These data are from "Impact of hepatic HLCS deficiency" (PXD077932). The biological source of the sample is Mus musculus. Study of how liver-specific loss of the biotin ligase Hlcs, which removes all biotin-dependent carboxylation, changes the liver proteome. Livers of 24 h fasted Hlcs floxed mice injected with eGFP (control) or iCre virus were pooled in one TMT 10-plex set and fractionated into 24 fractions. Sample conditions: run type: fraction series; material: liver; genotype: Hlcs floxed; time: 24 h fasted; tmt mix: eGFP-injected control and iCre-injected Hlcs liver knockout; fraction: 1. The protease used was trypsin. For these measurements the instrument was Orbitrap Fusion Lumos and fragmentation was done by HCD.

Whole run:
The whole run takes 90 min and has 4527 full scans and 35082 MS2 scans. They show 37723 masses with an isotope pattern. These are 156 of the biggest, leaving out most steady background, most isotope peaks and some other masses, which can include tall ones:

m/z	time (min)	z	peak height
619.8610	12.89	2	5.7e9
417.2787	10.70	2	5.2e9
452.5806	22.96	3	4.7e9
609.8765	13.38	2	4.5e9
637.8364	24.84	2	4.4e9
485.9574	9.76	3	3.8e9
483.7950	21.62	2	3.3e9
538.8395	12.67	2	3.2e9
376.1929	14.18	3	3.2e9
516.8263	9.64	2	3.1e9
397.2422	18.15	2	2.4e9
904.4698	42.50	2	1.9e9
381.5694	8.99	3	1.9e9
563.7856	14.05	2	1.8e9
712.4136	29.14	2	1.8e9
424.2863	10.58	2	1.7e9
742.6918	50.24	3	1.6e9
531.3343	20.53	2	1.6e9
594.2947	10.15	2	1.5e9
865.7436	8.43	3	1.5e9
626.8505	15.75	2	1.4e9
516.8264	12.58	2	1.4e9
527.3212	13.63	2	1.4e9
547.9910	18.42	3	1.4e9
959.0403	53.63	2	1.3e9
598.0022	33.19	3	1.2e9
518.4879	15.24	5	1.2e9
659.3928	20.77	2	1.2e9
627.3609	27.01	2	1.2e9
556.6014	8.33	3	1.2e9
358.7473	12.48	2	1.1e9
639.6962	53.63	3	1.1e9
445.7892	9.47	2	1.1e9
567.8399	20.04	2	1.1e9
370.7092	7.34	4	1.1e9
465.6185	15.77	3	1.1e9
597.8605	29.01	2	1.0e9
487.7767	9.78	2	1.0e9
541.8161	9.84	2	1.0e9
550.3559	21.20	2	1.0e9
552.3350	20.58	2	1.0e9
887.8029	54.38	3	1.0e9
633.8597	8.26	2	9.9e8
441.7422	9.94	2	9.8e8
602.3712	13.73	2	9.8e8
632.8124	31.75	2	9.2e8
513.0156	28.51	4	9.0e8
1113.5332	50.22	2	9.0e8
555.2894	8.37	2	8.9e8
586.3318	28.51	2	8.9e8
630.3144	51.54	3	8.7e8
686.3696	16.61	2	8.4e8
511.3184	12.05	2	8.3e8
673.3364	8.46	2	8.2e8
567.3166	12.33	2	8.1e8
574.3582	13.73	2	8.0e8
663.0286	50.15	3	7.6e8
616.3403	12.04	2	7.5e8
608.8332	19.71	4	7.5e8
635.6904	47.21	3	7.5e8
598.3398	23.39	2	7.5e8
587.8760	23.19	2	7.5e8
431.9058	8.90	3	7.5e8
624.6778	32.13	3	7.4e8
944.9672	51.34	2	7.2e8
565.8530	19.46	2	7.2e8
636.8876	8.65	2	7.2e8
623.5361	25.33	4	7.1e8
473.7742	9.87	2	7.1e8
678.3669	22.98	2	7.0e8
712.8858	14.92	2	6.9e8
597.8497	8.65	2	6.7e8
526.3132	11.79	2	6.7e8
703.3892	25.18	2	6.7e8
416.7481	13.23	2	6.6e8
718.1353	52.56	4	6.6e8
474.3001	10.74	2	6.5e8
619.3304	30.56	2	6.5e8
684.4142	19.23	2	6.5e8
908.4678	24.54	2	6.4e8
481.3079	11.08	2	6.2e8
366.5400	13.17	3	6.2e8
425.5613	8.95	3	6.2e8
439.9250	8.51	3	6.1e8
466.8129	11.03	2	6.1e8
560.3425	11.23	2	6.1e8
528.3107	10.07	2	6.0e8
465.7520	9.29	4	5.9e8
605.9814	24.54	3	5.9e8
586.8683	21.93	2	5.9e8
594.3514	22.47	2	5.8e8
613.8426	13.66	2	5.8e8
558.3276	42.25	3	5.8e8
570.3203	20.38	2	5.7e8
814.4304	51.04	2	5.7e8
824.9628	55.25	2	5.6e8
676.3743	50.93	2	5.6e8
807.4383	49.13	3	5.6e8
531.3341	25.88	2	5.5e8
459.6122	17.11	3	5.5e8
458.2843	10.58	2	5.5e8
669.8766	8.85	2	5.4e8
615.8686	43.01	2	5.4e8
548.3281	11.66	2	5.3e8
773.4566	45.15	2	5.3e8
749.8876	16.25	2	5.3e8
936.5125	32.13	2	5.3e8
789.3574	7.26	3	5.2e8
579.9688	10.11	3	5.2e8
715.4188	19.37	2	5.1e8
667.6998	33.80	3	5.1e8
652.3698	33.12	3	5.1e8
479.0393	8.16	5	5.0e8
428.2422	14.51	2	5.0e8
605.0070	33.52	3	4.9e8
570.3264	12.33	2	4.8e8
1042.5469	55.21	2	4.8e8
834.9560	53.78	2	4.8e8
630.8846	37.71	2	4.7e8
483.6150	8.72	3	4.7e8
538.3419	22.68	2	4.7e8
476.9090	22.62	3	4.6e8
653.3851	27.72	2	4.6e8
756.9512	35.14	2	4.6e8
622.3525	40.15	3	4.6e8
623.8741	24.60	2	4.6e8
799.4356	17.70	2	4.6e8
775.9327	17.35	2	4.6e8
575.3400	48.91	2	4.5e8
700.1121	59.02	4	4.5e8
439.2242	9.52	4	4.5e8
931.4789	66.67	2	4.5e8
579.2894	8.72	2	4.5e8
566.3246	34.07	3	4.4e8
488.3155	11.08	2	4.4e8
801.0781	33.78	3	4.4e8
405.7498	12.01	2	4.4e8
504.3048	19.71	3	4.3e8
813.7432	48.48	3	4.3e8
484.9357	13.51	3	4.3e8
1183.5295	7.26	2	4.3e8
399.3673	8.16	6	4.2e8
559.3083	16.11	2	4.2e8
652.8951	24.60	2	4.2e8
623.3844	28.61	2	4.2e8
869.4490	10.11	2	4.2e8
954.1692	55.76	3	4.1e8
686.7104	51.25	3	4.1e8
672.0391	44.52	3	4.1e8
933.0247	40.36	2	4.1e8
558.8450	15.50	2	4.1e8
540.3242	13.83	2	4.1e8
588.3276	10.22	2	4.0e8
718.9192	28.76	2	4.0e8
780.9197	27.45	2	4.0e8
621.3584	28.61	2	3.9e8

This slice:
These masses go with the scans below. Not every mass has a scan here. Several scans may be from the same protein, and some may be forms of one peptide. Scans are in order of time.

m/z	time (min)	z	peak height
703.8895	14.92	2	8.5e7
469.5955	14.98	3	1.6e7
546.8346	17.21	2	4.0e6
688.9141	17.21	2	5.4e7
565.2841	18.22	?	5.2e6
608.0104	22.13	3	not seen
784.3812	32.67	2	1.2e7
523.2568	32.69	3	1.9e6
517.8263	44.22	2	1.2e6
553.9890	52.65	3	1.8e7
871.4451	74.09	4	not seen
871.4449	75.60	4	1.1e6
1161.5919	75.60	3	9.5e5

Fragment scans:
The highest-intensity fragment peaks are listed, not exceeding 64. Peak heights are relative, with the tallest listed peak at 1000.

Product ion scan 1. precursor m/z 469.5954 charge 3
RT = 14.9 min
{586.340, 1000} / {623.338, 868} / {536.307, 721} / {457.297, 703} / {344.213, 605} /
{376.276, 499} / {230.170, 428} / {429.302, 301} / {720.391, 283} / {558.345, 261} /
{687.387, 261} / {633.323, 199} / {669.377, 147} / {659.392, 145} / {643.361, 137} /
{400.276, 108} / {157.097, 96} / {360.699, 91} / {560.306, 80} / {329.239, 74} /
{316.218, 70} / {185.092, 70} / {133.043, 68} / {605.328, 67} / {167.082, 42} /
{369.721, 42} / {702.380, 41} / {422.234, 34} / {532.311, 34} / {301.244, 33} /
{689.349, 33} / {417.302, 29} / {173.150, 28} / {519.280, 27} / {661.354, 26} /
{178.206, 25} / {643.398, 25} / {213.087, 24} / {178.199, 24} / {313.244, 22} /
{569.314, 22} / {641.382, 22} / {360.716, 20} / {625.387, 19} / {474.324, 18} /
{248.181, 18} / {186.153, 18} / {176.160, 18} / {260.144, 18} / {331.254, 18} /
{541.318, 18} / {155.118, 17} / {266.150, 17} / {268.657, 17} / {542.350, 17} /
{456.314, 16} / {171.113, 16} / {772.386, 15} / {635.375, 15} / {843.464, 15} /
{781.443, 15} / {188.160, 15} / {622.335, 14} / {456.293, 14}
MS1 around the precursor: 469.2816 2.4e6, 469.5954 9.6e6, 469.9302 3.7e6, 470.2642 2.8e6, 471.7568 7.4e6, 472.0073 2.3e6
Candidate peptides:
- (+229.16)-NLETPSC(+57.02)K(+229.16): confident, 99%
Source protein: Adenylate kinase 2, mitochondrial (Ak2, Q9WTP6)
Labelled peaks: 133.043 is imm C(cam) | 157.097 is int. PS-CO | 167.082 is int. PS-H2O | 185.092 is int. PS | 230.170 is tag ion | 260.144 is y2-NH3(2+) | 268.657 is y2(2+) | 316.218 is a1 | 344.213 is b1 | 360.699 is y4(2+) | 376.276 is y1 | 429.302 is a2 | 457.297 is b2 | 519.280 is y2-NH3 | 536.307 is y2 | 558.345 is a3 | 569.314 is b3-NH3 | 586.340 is b3 | 605.328 is y3-H2O | 623.338 is y3 | 659.392 is a4 | 669.377 is b4-H2O | 687.387 is b4 | 702.380 is y4-H2O | 720.391 is y4

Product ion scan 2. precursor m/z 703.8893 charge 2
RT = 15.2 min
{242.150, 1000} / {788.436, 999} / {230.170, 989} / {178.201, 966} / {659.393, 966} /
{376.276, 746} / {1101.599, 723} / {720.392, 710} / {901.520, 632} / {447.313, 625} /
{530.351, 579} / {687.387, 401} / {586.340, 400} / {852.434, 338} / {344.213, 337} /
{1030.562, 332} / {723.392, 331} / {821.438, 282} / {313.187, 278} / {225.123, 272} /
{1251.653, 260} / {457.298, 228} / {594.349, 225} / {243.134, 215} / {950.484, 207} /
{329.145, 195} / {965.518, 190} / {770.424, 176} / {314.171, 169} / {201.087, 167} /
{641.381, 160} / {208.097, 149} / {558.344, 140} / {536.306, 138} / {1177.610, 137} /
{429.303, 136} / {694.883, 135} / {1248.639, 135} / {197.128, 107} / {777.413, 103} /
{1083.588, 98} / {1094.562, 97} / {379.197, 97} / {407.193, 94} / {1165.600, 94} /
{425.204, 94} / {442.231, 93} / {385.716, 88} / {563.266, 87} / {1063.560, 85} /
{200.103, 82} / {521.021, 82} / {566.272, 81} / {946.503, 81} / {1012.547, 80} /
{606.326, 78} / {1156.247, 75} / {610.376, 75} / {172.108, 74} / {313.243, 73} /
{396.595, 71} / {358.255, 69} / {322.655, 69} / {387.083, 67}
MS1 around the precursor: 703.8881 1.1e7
Same neutral mass as scan 1, in a different charge state and at about the same time. The peaks in common include that scan's b1, b2, b3, b4, y1, y2 and y4.
Candidate peptides:
- (+229.16)-NLETPSC(+57.02)K(+229.16): confident, 99%
Source protein: Adenylate kinase 2, mitochondrial (Ak2, Q9WTP6)
Labelled peaks: 230.170 is tag ion | 344.213 is b1 | 376.276 is y1 | 429.303 is a2 | 457.298 is b2 | 536.306 is y2 | 558.344 is a3 | 586.340 is b3 | 659.393 is a4 | 687.387 is b4 | 694.883 is p-H2O(2+) | 720.392 is y4 | 821.438 is y5 | 950.484 is y6 | 1063.560 is y7

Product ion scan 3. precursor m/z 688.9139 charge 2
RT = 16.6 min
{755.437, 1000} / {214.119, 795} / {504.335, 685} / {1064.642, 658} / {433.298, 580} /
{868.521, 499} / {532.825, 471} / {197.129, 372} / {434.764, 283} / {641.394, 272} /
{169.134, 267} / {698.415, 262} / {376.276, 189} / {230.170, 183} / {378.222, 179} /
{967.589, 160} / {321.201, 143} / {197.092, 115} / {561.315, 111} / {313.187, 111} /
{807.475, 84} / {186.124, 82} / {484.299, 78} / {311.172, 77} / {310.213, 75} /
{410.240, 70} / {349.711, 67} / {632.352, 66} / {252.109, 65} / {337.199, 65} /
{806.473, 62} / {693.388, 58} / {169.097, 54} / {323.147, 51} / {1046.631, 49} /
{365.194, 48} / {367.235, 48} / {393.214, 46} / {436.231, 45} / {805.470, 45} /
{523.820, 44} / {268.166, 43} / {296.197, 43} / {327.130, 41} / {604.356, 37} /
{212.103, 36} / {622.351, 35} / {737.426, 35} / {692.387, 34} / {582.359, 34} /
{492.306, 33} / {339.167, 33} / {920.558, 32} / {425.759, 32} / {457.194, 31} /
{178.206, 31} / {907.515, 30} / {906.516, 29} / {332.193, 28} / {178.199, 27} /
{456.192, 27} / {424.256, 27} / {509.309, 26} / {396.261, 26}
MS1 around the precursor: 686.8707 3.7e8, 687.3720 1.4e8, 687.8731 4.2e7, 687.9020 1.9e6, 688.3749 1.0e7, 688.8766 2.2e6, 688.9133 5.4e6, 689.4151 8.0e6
Candidate peptides:
- VNVPVIGGHAGK(+229.16): confident, 99%
Source protein: Malate dehydrogenase, mitochondrial (Mdh2, P08249)
Labelled peaks: 169.134 is int. VP-CO | 186.124 is a2 | 197.092 is b2-NH3 | 197.129 is int. VP | 214.119 is b2 | 230.170 is tag ion | 252.109 is int. GGH | 296.197 is int. VPV | 310.213 is int. PVI | 311.172 is int. NVP | 313.187 is b3 | 323.147 is int. GGHA | 365.194 is int. IGGH | 367.235 is int. PVIG | 376.276 is y1 | 378.222 is y6(2+) | 393.214 is b4-NH3 | 410.240 is b4 | 424.256 is int. PVIGG | 433.298 is y2 | 434.764 is y7(2+) | 484.299 is y8(2+) | 504.335 is y3 | 509.309 is b5 | 532.825 is y9(2+) | 561.315 is int. PVIGGH | 582.359 is y10(2+) | 641.394 is y4 | 698.415 is y5 | 755.437 is y6 | 868.521 is y7 | 967.589 is y8 | 1064.642 is y9

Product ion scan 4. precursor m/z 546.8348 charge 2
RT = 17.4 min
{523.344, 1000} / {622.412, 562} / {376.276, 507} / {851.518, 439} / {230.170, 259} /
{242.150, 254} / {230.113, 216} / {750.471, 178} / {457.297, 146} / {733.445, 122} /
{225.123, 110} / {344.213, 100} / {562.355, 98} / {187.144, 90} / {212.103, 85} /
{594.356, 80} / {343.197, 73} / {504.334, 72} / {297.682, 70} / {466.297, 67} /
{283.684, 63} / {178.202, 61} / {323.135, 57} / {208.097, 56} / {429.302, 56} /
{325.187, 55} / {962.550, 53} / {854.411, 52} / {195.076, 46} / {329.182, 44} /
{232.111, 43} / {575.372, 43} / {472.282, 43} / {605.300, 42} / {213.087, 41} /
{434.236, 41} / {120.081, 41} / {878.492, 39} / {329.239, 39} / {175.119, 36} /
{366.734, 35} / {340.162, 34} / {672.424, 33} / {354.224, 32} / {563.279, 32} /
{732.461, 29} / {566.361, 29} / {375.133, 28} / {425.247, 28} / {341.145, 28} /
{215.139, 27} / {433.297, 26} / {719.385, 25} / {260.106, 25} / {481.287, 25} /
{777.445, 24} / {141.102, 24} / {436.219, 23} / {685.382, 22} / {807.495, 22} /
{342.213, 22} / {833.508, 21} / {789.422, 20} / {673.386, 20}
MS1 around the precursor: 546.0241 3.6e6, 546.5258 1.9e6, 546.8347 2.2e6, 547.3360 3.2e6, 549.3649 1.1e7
Candidate peptides:
- LQTQVFK(+229.16): confident, 99%
Source protein: Small ribosomal subunit protein uS4 (Rps9, Q6ZWN5)
Labelled peaks: 120.081 is imm F | 212.103 is int. QT-H2O | 225.123 is b2-NH3 | 230.113 is int. QT | 230.170 is tag ion | 242.150 is b2 | 325.187 is b3-H2O | 329.182 is int. TQV | 343.197 is b3 | 376.276 is y1 | 481.287 is y6-H2O(2+) | 523.344 is y2 | 622.412 is y3 | 732.461 is y4-H2O | 733.445 is y4-NH3 | 750.471 is y4 | 833.508 is y5-H2O | 851.518 is y5 | 962.550 is y6-NH3

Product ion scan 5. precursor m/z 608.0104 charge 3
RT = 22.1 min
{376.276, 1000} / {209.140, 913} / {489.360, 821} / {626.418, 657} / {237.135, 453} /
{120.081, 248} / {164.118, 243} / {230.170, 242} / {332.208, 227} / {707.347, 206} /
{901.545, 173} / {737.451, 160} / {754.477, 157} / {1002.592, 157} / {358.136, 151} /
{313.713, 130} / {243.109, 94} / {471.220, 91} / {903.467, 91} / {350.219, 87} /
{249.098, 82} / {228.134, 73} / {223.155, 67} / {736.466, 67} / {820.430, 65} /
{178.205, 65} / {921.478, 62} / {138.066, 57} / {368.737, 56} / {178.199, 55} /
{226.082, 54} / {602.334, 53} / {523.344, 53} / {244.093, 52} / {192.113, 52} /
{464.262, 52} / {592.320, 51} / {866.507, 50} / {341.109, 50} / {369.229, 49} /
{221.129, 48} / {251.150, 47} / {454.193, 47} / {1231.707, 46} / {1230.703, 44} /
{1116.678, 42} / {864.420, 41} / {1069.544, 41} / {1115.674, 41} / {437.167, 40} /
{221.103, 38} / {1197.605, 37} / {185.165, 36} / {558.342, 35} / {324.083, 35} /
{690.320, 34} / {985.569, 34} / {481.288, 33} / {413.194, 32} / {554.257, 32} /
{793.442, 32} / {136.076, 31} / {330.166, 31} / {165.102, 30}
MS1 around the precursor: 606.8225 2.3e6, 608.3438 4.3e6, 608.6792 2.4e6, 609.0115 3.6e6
Candidate peptides:
- HVLNQDLTFQHIK(+229.16): confident, 99%
Source protein: Lysophospholipase-like protein 1 (Lyplal1, Q3UFF7)
Labelled peaks: 120.081 is imm F | 209.140 is a2 | 223.155 is int. HI-CO | 228.134 is int. LN | 230.170 is tag ion | 237.135 is b2 | 243.109 is int. NQ | 244.093 is int. QD | 251.150 is int. HI | 313.713 is y3(2+) | 330.166 is int. DLT | 332.208 is b3-H2O | 350.219 is b3 | 358.136 is int. NQD | 369.229 is y4-NH3(2+) | 376.276 is y1 | 413.194 is int. FQH | 464.262 is b4 | 471.220 is int. LNQD | 489.360 is y2 | 558.342 is y7(2+) | 592.320 is b5 | 602.334 is p-NH3(3+) | 626.418 is y3 | 690.320 is b6-NH3 | 707.347 is b6 | 736.466 is y4-H2O | 737.451 is y4-NH3 | 754.477 is y4 | 793.442 is y11(2+) | 820.430 is b7 | 901.545 is y5 | 903.467 is b8-H2O | 921.478 is b8 | 985.569 is y6-NH3 | 1002.592 is y6 | 1115.674 is y7 | 1116.678 is y7 iso1 | 1230.703 is y8 | 1231.707 is y8 iso1

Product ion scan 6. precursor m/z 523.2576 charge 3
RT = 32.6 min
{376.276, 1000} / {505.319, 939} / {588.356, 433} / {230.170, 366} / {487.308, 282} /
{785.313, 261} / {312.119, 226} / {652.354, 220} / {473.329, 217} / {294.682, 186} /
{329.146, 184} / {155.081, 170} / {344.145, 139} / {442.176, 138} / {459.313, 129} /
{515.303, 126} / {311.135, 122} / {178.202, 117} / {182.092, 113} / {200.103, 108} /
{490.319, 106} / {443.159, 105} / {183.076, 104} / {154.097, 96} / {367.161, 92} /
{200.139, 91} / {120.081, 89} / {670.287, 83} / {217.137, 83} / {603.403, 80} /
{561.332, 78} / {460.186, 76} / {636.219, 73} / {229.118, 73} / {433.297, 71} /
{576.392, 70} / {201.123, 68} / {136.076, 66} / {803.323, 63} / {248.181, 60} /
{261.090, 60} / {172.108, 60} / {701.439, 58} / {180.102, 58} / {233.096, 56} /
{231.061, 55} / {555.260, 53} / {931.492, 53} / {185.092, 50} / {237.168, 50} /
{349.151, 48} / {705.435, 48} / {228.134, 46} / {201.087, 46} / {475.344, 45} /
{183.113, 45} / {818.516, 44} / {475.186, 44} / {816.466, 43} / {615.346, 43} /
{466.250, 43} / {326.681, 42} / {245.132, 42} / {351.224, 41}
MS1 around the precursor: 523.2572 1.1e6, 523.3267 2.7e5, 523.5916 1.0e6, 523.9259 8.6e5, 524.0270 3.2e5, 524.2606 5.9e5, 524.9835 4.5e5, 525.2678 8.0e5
Candidate peptides:
- QAEMLDDLM(+15.99)EK(+229.16): confident, 99%
Source protein: Adenylate kinase 2, mitochondrial (Ak2, Q9WTP6)
Labelled peaks: 172.108 is a2 | 182.092 is b2-H2O | 183.076 is b2-NH3 | 200.103 is b2 | 201.087 is int. AE | 201.123 is int. LD-CO | 217.137 is int. ML-CO | 229.118 is int. LD | 230.170 is tag ion | 231.061 is int. DD | 233.096 is int. EM-CO | 245.132 is int. ML | 261.090 is int. EM | 294.682 is y3-CH4SO(2+) | 311.135 is b3-H2O | 312.119 is b3-NH3 | 326.681 is y3(2+) | 329.146 is b3 | 344.145 is int. LDD | 376.276 is y1 | 442.176 is b4-H2O | 443.159 is b4-NH3 | 460.186 is b4 | 475.186 is int. MLDD | 487.308 is y2-H2O | 505.319 is y2 | 555.260 is b5-H2O | 588.356 is y3-CH4SO | 652.354 is y3 | 670.287 is b6-H2O | 701.439 is y4-CH4SO | 785.313 is b7-H2O | 803.323 is b7 | 816.466 is y5-CH4SO | 931.492 is y6-CH4SO

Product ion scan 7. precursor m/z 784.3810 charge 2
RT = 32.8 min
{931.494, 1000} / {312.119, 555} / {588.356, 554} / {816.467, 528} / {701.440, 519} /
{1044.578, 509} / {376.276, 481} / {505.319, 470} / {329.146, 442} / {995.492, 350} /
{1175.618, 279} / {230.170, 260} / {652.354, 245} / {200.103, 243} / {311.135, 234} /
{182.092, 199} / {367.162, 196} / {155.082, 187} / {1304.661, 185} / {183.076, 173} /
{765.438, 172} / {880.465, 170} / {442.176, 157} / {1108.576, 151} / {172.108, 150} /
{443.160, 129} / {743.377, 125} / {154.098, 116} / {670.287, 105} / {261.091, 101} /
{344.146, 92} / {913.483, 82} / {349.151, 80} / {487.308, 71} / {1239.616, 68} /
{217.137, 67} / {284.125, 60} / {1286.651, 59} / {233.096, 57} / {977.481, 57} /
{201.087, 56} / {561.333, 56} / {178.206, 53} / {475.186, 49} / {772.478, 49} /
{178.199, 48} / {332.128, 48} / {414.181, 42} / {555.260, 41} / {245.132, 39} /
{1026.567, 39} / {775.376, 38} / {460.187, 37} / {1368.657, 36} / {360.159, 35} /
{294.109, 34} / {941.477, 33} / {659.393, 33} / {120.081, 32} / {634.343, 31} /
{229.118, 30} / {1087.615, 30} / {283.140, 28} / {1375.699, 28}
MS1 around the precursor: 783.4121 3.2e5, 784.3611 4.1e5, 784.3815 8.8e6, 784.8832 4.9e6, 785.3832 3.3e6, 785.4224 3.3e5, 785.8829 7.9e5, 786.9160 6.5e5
Same neutral mass as scan 6, in a different charge state and at about the same time. Shared peaks include scan 6's b2, b3, b4, y1, y2 and y3.
Candidate peptides:
- QAEMLDDLM(+15.99)EK(+229.16): confident, 99%
Source protein: Adenylate kinase 2, mitochondrial (Ak2, Q9WTP6)
Labelled peaks: 172.108 is a2 | 182.092 is b2-H2O | 183.076 is b2-NH3 | 200.103 is b2 | 201.087 is int. AE | 217.137 is int. ML-CO | 229.118 is int. LD | 230.170 is tag ion | 233.096 is int. EM-CO | 245.132 is int. ML | 261.091 is int. EM | 311.135 is b3-H2O | 312.119 is b3-NH3 | 329.146 is b3 | 332.128 is int. AEM | 344.146 is int. LDD | 360.159 is int. MLD | 376.276 is y1 | 442.176 is b4-H2O | 443.160 is b4-NH3 | 460.187 is b4 | 475.186 is int. MLDD | 487.308 is y2-H2O | 505.319 is y2 | 555.260 is b5-H2O | 588.356 is y3-CH4SO | 634.343 is y3-H2O | 652.354 is y3 | 670.287 is b6-H2O | 701.440 is y4-CH4SO | 765.438 is y4 | 775.376 is p-H2O(2+) | 816.467 is y5-CH4SO | 880.465 is y5 | 931.494 is y6-CH4SO | 977.481 is y6-H2O | 995.492 is y6 | 1044.578 is y7-CH4SO | 1108.576 is y7 | 1175.618 is y8-CH4SO | 1239.616 is y8 | 1304.661 is y9-CH4SO | 1368.657 is y9 | 1375.699 is y10-CH4SO

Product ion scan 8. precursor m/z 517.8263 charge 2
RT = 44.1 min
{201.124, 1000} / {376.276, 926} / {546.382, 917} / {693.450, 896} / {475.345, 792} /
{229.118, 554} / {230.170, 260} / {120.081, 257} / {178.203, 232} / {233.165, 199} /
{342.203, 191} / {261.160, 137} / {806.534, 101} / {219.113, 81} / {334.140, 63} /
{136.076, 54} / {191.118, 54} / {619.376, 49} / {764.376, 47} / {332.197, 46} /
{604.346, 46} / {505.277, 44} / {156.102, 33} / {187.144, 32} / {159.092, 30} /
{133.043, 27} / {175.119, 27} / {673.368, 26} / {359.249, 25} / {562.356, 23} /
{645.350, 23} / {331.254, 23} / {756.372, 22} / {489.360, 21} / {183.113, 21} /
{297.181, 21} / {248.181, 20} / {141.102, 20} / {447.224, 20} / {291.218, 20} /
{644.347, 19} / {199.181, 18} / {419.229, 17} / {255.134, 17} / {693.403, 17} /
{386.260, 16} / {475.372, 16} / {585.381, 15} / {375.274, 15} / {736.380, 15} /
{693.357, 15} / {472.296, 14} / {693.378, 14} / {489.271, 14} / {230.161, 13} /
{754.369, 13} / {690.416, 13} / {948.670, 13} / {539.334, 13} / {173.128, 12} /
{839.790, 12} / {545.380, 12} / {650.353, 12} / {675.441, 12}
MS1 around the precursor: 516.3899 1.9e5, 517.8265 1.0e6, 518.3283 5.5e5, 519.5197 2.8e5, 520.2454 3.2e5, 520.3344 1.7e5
Candidate peptides:
- DIIFAVK(+229.16): probable, 95%
Source protein: Pyruvate dehydrogenase E1 component subunit beta, mitochondrial (Pdhb, Q9D051)
Labelled peaks: 120.081 is imm F | 191.118 is int. FA-CO | 201.124 is a2 | 219.113 is int. FA | 229.118 is b2 | 230.170 is tag ion | 233.165 is int. IF-CO | 261.160 is int. IF | 332.197 is int. IFA | 342.203 is b3 | 359.249 is y1-NH3 | 376.276 is y1 | 475.345 is y2 | 489.271 is b4 | 546.382 is y3 | 675.441 is y4-H2O | 693.450 is y4 | 806.534 is y5

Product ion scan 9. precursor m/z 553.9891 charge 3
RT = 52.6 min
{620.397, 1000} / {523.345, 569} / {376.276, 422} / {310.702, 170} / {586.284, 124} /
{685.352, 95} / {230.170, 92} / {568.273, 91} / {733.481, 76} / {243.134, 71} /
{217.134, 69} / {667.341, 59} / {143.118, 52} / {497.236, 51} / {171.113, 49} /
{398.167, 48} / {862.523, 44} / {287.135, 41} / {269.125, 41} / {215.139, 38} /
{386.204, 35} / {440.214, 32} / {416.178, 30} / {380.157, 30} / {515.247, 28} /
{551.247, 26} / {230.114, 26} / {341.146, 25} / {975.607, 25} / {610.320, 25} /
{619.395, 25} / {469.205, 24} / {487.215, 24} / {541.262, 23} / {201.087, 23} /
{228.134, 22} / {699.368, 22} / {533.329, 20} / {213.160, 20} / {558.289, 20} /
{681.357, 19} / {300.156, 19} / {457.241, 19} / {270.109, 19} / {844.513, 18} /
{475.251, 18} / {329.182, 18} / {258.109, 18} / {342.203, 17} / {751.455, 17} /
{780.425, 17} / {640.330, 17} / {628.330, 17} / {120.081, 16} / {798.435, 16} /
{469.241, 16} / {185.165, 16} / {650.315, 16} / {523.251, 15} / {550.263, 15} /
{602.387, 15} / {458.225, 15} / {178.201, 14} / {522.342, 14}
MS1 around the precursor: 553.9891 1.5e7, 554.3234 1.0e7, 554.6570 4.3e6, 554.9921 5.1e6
Candidate peptides:
- VAEGTQVLELPFK(+229.16): confident, 99%
Source protein: Antithrombin-III (Serpinc1, P32261)
Labelled peaks: 120.081 is imm F | 143.118 is a2 | 171.113 is b2 | 185.165 is int. VL-CO | 201.087 is int. AE | 213.160 is int. VL | 215.139 is int. LE-CO | 228.134 is int. QV | 230.114 is int. TQ | 230.170 is tag ion | 243.134 is int. LE | 258.109 is int. AEG | 269.125 is int. GTQ-H2O | 287.135 is int. GTQ | 300.156 is b3 | 310.702 is y3(2+) | 329.182 is int. TQV | 342.203 is int. VLE | 376.276 is y1 | 386.204 is int. GTQV | 416.178 is int. EGTQ | 440.214 is b5-H2O | 458.225 is b5 | 523.345 is y2 | 558.289 is a6 | 568.273 is b6-H2O | 586.284 is b6 | 602.387 is y3-H2O | 620.397 is y3 | 667.341 is b7-H2O | 685.352 is b7 | 733.481 is y4 | 780.425 is b8-H2O | 798.435 is b8 | 844.513 is y5-H2O | 862.523 is y5 | 975.607 is y6

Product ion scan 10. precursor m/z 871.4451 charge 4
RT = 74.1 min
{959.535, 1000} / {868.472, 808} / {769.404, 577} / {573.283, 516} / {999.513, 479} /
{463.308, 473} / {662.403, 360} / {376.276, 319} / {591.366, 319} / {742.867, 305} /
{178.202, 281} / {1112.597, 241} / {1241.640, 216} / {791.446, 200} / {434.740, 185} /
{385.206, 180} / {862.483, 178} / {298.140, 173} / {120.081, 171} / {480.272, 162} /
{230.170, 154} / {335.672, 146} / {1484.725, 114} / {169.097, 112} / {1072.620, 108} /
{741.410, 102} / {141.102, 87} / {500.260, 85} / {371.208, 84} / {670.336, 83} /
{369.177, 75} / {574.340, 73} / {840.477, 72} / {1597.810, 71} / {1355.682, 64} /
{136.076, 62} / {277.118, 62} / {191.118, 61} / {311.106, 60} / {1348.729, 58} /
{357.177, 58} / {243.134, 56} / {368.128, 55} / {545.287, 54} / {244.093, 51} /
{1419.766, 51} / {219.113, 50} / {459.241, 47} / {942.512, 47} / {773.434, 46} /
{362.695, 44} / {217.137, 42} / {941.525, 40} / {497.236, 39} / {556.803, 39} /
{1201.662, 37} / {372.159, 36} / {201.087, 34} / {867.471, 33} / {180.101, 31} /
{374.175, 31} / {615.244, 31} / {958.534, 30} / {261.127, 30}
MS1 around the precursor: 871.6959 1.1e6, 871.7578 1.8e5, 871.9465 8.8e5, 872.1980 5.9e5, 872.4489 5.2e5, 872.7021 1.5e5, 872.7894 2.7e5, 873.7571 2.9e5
Candidate peptides:
- (+229.16)-DNNPVVMLENELM(+15.99)YGVAFELPAEAQSK(+229.16): confident, 99%
Source protein: Pyruvate dehydrogenase E1 component subunit beta, mitochondrial (Pdhb, Q9D051)
Labelled peaks: 120.081 is imm F | 136.076 is imm Y | 141.102 is int. PA-CO | 169.097 is int. PA | 191.118 is int. AF-CO | 201.087 is int. AE | 219.113 is int. AF | 230.170 is tag ion | 243.134 is int. LE | 244.093 is int. EN | 261.127 is int. LM(+15.99) | 277.118 is int. FE | 298.140 is int. PAE | 311.106 is int. M(+15.99)Y | 357.177 is int. LEN | 368.128 is int. M(+15.99)YG | 369.177 is int. PAEA | 374.175 is int. MLE | 376.276 is y1 | 459.241 is b2 | 463.308 is y2 | 480.272 is y7(2+) | 497.236 is int. PAEAQ | 545.287 is a3 | 573.283 is b3 | 574.340 is y3-NH3 | 591.366 is y3 | 662.403 is y4 | 670.336 is b4 | 741.410 is a5 | 769.404 is b5 | 773.434 is y5-H2O | 791.446 is y5 | 840.477 is a6 | 862.483 is y6 | 868.472 is b6 | 941.525 is y7-H2O | 942.512 is y7-NH3 | 959.535 is y7 | 999.513 is b7 | 1072.620 is y8 | 1112.597 is b8 | 1201.662 is y9 | 1241.640 is b9 | 1348.729 is y10 | 1355.682 is b10 | 1419.766 is y11 | 1484.725 is b11 | 1597.810 is b12

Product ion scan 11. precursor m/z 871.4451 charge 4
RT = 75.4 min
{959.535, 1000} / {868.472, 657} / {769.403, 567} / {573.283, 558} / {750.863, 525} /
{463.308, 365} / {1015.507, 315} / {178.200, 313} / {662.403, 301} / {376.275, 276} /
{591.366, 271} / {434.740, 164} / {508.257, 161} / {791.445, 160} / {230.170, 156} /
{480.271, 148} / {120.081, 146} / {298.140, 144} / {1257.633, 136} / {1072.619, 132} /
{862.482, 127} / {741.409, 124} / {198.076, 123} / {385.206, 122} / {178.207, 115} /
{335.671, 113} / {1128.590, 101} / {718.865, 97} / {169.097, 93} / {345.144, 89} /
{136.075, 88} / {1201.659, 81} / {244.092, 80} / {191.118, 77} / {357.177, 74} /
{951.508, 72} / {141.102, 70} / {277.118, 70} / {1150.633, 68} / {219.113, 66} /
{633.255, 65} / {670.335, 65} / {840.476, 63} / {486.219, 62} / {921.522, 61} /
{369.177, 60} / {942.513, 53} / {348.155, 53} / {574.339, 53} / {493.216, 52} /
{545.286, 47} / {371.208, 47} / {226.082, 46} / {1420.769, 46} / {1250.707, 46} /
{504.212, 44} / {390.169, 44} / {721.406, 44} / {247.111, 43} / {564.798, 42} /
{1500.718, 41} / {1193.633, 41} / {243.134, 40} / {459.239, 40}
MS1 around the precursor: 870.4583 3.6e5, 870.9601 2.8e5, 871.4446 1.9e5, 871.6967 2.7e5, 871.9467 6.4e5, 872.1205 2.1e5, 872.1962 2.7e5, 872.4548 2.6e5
The same precursor as scan 10. A modification may sit on another residue here, which would move the fragments between the two sites. Shared peaks include that scan's y3, y4, y5, y6, y7, y7(2+), y8 and y9.
Candidate peptides:
- (+229.16)-DNNPVVM(+15.99)LENELMYGVAFELPAEAQSK(+229.16): confident, 99%
Source protein: Pyruvate dehydrogenase E1 component subunit beta, mitochondrial (Pdhb, Q9D051)
Labelled peaks: 120.081 is imm F | 136.075 is imm Y | 141.102 is int. PA-CO | 169.097 is int. PA | 191.118 is int. AF-CO | 219.113 is int. AF | 226.082 is int. EN-H2O | 230.170 is tag ion | 243.134 is int. LE | 244.092 is int. EN | 247.111 is int. VM(+15.99) | 277.118 is int. FE | 298.140 is int. PAE | 348.155 is int. AFE | 357.177 is int. LEN | 369.177 is int. PAEA | 376.275 is y1 | 390.169 is int. M(+15.99)LE | 459.239 is b2 | 463.308 is y2 | 480.271 is y7(2+) | 486.219 is int. LENE | 504.212 is int. M(+15.99)LEN | 545.286 is a3 | 573.283 is b3 | 574.339 is y3-NH3 | 591.366 is y3 | 662.403 is y4 | 670.335 is b4 | 741.409 is a5 | 769.403 is b5 | 791.445 is y5 | 840.476 is a6 | 862.482 is y6 | 868.472 is b6 | 942.513 is y7-NH3 | 951.508 is b7-CH4SO | 959.535 is y7 | 1015.507 is b7 | 1072.619 is y8 | 1128.590 is b8 | 1193.633 is b9-CH4SO | 1201.659 is y9 | 1257.633 is b9 | 1500.718 is b11

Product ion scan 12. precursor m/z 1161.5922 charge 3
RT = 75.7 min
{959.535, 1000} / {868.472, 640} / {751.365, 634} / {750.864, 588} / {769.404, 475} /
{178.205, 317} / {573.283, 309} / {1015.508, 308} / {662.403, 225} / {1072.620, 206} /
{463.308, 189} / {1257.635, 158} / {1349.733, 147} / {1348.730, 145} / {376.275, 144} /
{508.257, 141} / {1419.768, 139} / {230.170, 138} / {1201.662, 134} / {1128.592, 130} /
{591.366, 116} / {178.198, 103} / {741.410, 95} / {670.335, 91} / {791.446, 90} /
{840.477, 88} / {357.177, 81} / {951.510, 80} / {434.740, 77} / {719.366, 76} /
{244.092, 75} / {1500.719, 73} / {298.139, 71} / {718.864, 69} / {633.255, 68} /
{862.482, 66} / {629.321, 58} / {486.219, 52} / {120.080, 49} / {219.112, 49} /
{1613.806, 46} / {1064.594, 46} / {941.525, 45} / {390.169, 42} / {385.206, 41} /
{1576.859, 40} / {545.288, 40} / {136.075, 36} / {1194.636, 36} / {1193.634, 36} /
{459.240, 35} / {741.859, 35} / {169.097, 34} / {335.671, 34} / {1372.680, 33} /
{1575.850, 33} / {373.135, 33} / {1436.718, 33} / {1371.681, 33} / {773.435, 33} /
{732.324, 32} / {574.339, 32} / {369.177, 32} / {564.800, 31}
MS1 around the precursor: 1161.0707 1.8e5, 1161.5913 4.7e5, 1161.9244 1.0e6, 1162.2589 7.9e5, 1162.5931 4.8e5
The same neutral mass as scan 10, in a different charge state, but 2 min later. A modification may sit on another residue here, which would move the fragments between the two sites. Recurring here: that scan's y4, y5, y6, y7, y8, y9, y10 and y11.
Candidate peptides:
- (+229.16)-DNNPVVM(+15.99)LENELMYGVAFELPAEAQSK(+229.16): confident, 99%
Source protein: Pyruvate dehydrogenase E1 component subunit beta, mitochondrial (Pdhb, Q9D051)
Labelled peaks: 120.080 is imm F | 136.075 is imm Y | 169.097 is int. PA | 219.112 is int. AF | 230.170 is tag ion | 244.092 is int. EN | 298.139 is int. PAE | 357.177 is int. LEN | 369.177 is int. PAEA | 373.135 is int. ENE | 376.275 is y1 | 390.169 is int. M(+15.99)LE | 459.240 is b2 | 463.308 is y2 | 486.219 is int. LENE | 545.288 is a3 | 573.283 is b3 | 574.339 is y3-NH3 | 591.366 is y3 | 662.403 is y4 | 670.335 is b4 | 741.410 is a5 | 769.404 is b5 | 773.435 is y5-H2O | 791.446 is y5 | 840.477 is a6 | 862.482 is y6 | 868.472 is b6 | 941.525 is y7-H2O | 951.510 is b7-CH4SO | 959.535 is y7 | 1015.508 is b7 | 1064.594 is b8-CH4SO | 1072.620 is y8 | 1128.592 is b8 | 1193.634 is b9-CH4SO | 1194.636 is b9-CH4SO iso1 | 1201.662 is y9 | 1257.635 is b9 | 1348.730 is y10 | 1349.733 is y10 iso1 | 1371.681 is b10 | 1372.680 is b10 iso1 | 1419.768 is y11 | 1436.718 is b11-CH4SO | 1500.719 is b11 | 1575.850 is y13 | 1576.859 is y13 iso1 | 1613.806 is b12

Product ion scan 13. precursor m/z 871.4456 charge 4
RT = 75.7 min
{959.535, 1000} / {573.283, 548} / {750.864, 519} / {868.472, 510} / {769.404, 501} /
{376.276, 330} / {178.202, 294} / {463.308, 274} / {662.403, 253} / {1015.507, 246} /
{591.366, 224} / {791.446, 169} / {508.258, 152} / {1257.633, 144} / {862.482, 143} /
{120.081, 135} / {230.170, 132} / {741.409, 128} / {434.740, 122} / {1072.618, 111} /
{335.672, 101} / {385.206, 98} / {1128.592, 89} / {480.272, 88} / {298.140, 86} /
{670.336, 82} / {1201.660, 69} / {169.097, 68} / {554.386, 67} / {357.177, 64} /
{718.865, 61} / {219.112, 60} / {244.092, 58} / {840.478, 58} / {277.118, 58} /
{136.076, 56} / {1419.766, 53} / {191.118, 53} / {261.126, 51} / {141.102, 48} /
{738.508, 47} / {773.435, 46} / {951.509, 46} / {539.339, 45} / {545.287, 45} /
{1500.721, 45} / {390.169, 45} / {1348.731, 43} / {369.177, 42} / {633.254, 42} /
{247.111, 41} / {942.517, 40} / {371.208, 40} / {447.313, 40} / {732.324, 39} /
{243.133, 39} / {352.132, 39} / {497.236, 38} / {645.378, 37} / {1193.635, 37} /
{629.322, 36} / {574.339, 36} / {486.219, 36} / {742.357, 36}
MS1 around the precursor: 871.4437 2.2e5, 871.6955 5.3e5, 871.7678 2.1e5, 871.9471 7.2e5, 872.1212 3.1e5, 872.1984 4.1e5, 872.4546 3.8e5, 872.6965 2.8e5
The same neutral mass as scan 12, at another charge and at about the same time. Shared peaks include scan 12's y4, y5, y6, y7, y8, y9, y10 and y11.
Candidate peptides:
- (+229.16)-DNNPVVM(+15.99)LENELMYGVAFELPAEAQSK(+229.16): confident, 99%
Source protein: Pyruvate dehydrogenase E1 component subunit beta, mitochondrial (Pdhb, Q9D051)
Labelled peaks: 120.081 is imm F | 136.076 is imm Y | 141.102 is int. PA-CO | 169.097 is int. PA | 191.118 is int. AF-CO | 219.112 is int. AF | 230.170 is tag ion | 243.133 is int. LE | 244.092 is int. EN | 247.111 is int. VM(+15.99) | 261.126 is int. M(+15.99)L | 277.118 is int. FE | 298.140 is int. PAE | 352.132 is int. MYG | 357.177 is int. LEN | 369.177 is int. PAEA | 376.276 is y1 | 390.169 is int. M(+15.99)LE | 463.308 is y2 | 480.272 is y7(2+) | 486.219 is int. LENE | 497.236 is int. PAEAQ | 545.287 is a3 | 573.283 is b3 | 574.339 is y3-NH3 | 591.366 is y3 | 645.378 is y4-NH3 | 662.403 is y4 | 670.336 is b4 | 741.409 is a5 | 769.404 is b5 | 773.435 is y5-H2O | 791.446 is y5 | 840.478 is a6 | 862.482 is y6 | 868.472 is b6 | 942.517 is y7-NH3 | 951.509 is b7-CH4SO | 959.535 is y7 | 1015.507 is b7 | 1072.618 is y8 | 1128.592 is b8 | 1193.635 is b9-CH4SO | 1201.660 is y9 | 1257.633 is b9 | 1348.731 is y10 | 1419.766 is y11 | 1500.721 is b11

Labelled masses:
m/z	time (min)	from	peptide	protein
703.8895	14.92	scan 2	(+229.16)-NLETPSC(+57.02)K(+229.16)	Ak2
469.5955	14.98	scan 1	(+229.16)-NLETPSC(+57.02)K(+229.16)	Ak2
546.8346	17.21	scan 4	LQTQVFK(+229.16)	Rps9
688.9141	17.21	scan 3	VNVPVIGGHAGK(+229.16)	Mdh2
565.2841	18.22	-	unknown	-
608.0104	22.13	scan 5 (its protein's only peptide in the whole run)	HVLNQDLTFQHIK(+229.16)	Lyplal1 (rests on one peptide)
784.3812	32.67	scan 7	QAEMLDDLM(+15.99)EK(+229.16)	Ak2
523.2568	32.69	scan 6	QAEMLDDLM(+15.99)EK(+229.16)	Ak2
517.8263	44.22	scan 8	DIIFAVK(+229.16)	Pdhb
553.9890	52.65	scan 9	VAEGTQVLELPFK(+229.16)	Serpinc1
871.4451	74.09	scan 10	(+229.16)-DNNPVVMLENELM(+15.99)YGVAFELPAEAQSK(+229.16)	Pdhb
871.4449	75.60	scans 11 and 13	(+229.16)-DNNPVVM(+15.99)LENELMYGVAFELPAEAQSK(+229.16)	Pdhb
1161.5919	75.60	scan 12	(+229.16)-DNNPVVM(+15.99)LENELMYGVAFELPAEAQSK(+229.16)	Pdhb

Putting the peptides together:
- Scans 1, 2, 6 and 7: 2 peptides of Adenylate kinase 2, mitochondrial (Ak2, Q9WTP6). These scans cover residues 86-93 and 107-117 of its 239 residues.
- Scans 8, 10, 11, 12 and 13: 2 peptides of Pyruvate dehydrogenase E1 component subunit beta, mitochondrial (Pdhb, Q9D051). These scans cover residues 193-219 and 348-354 of its 359 residues.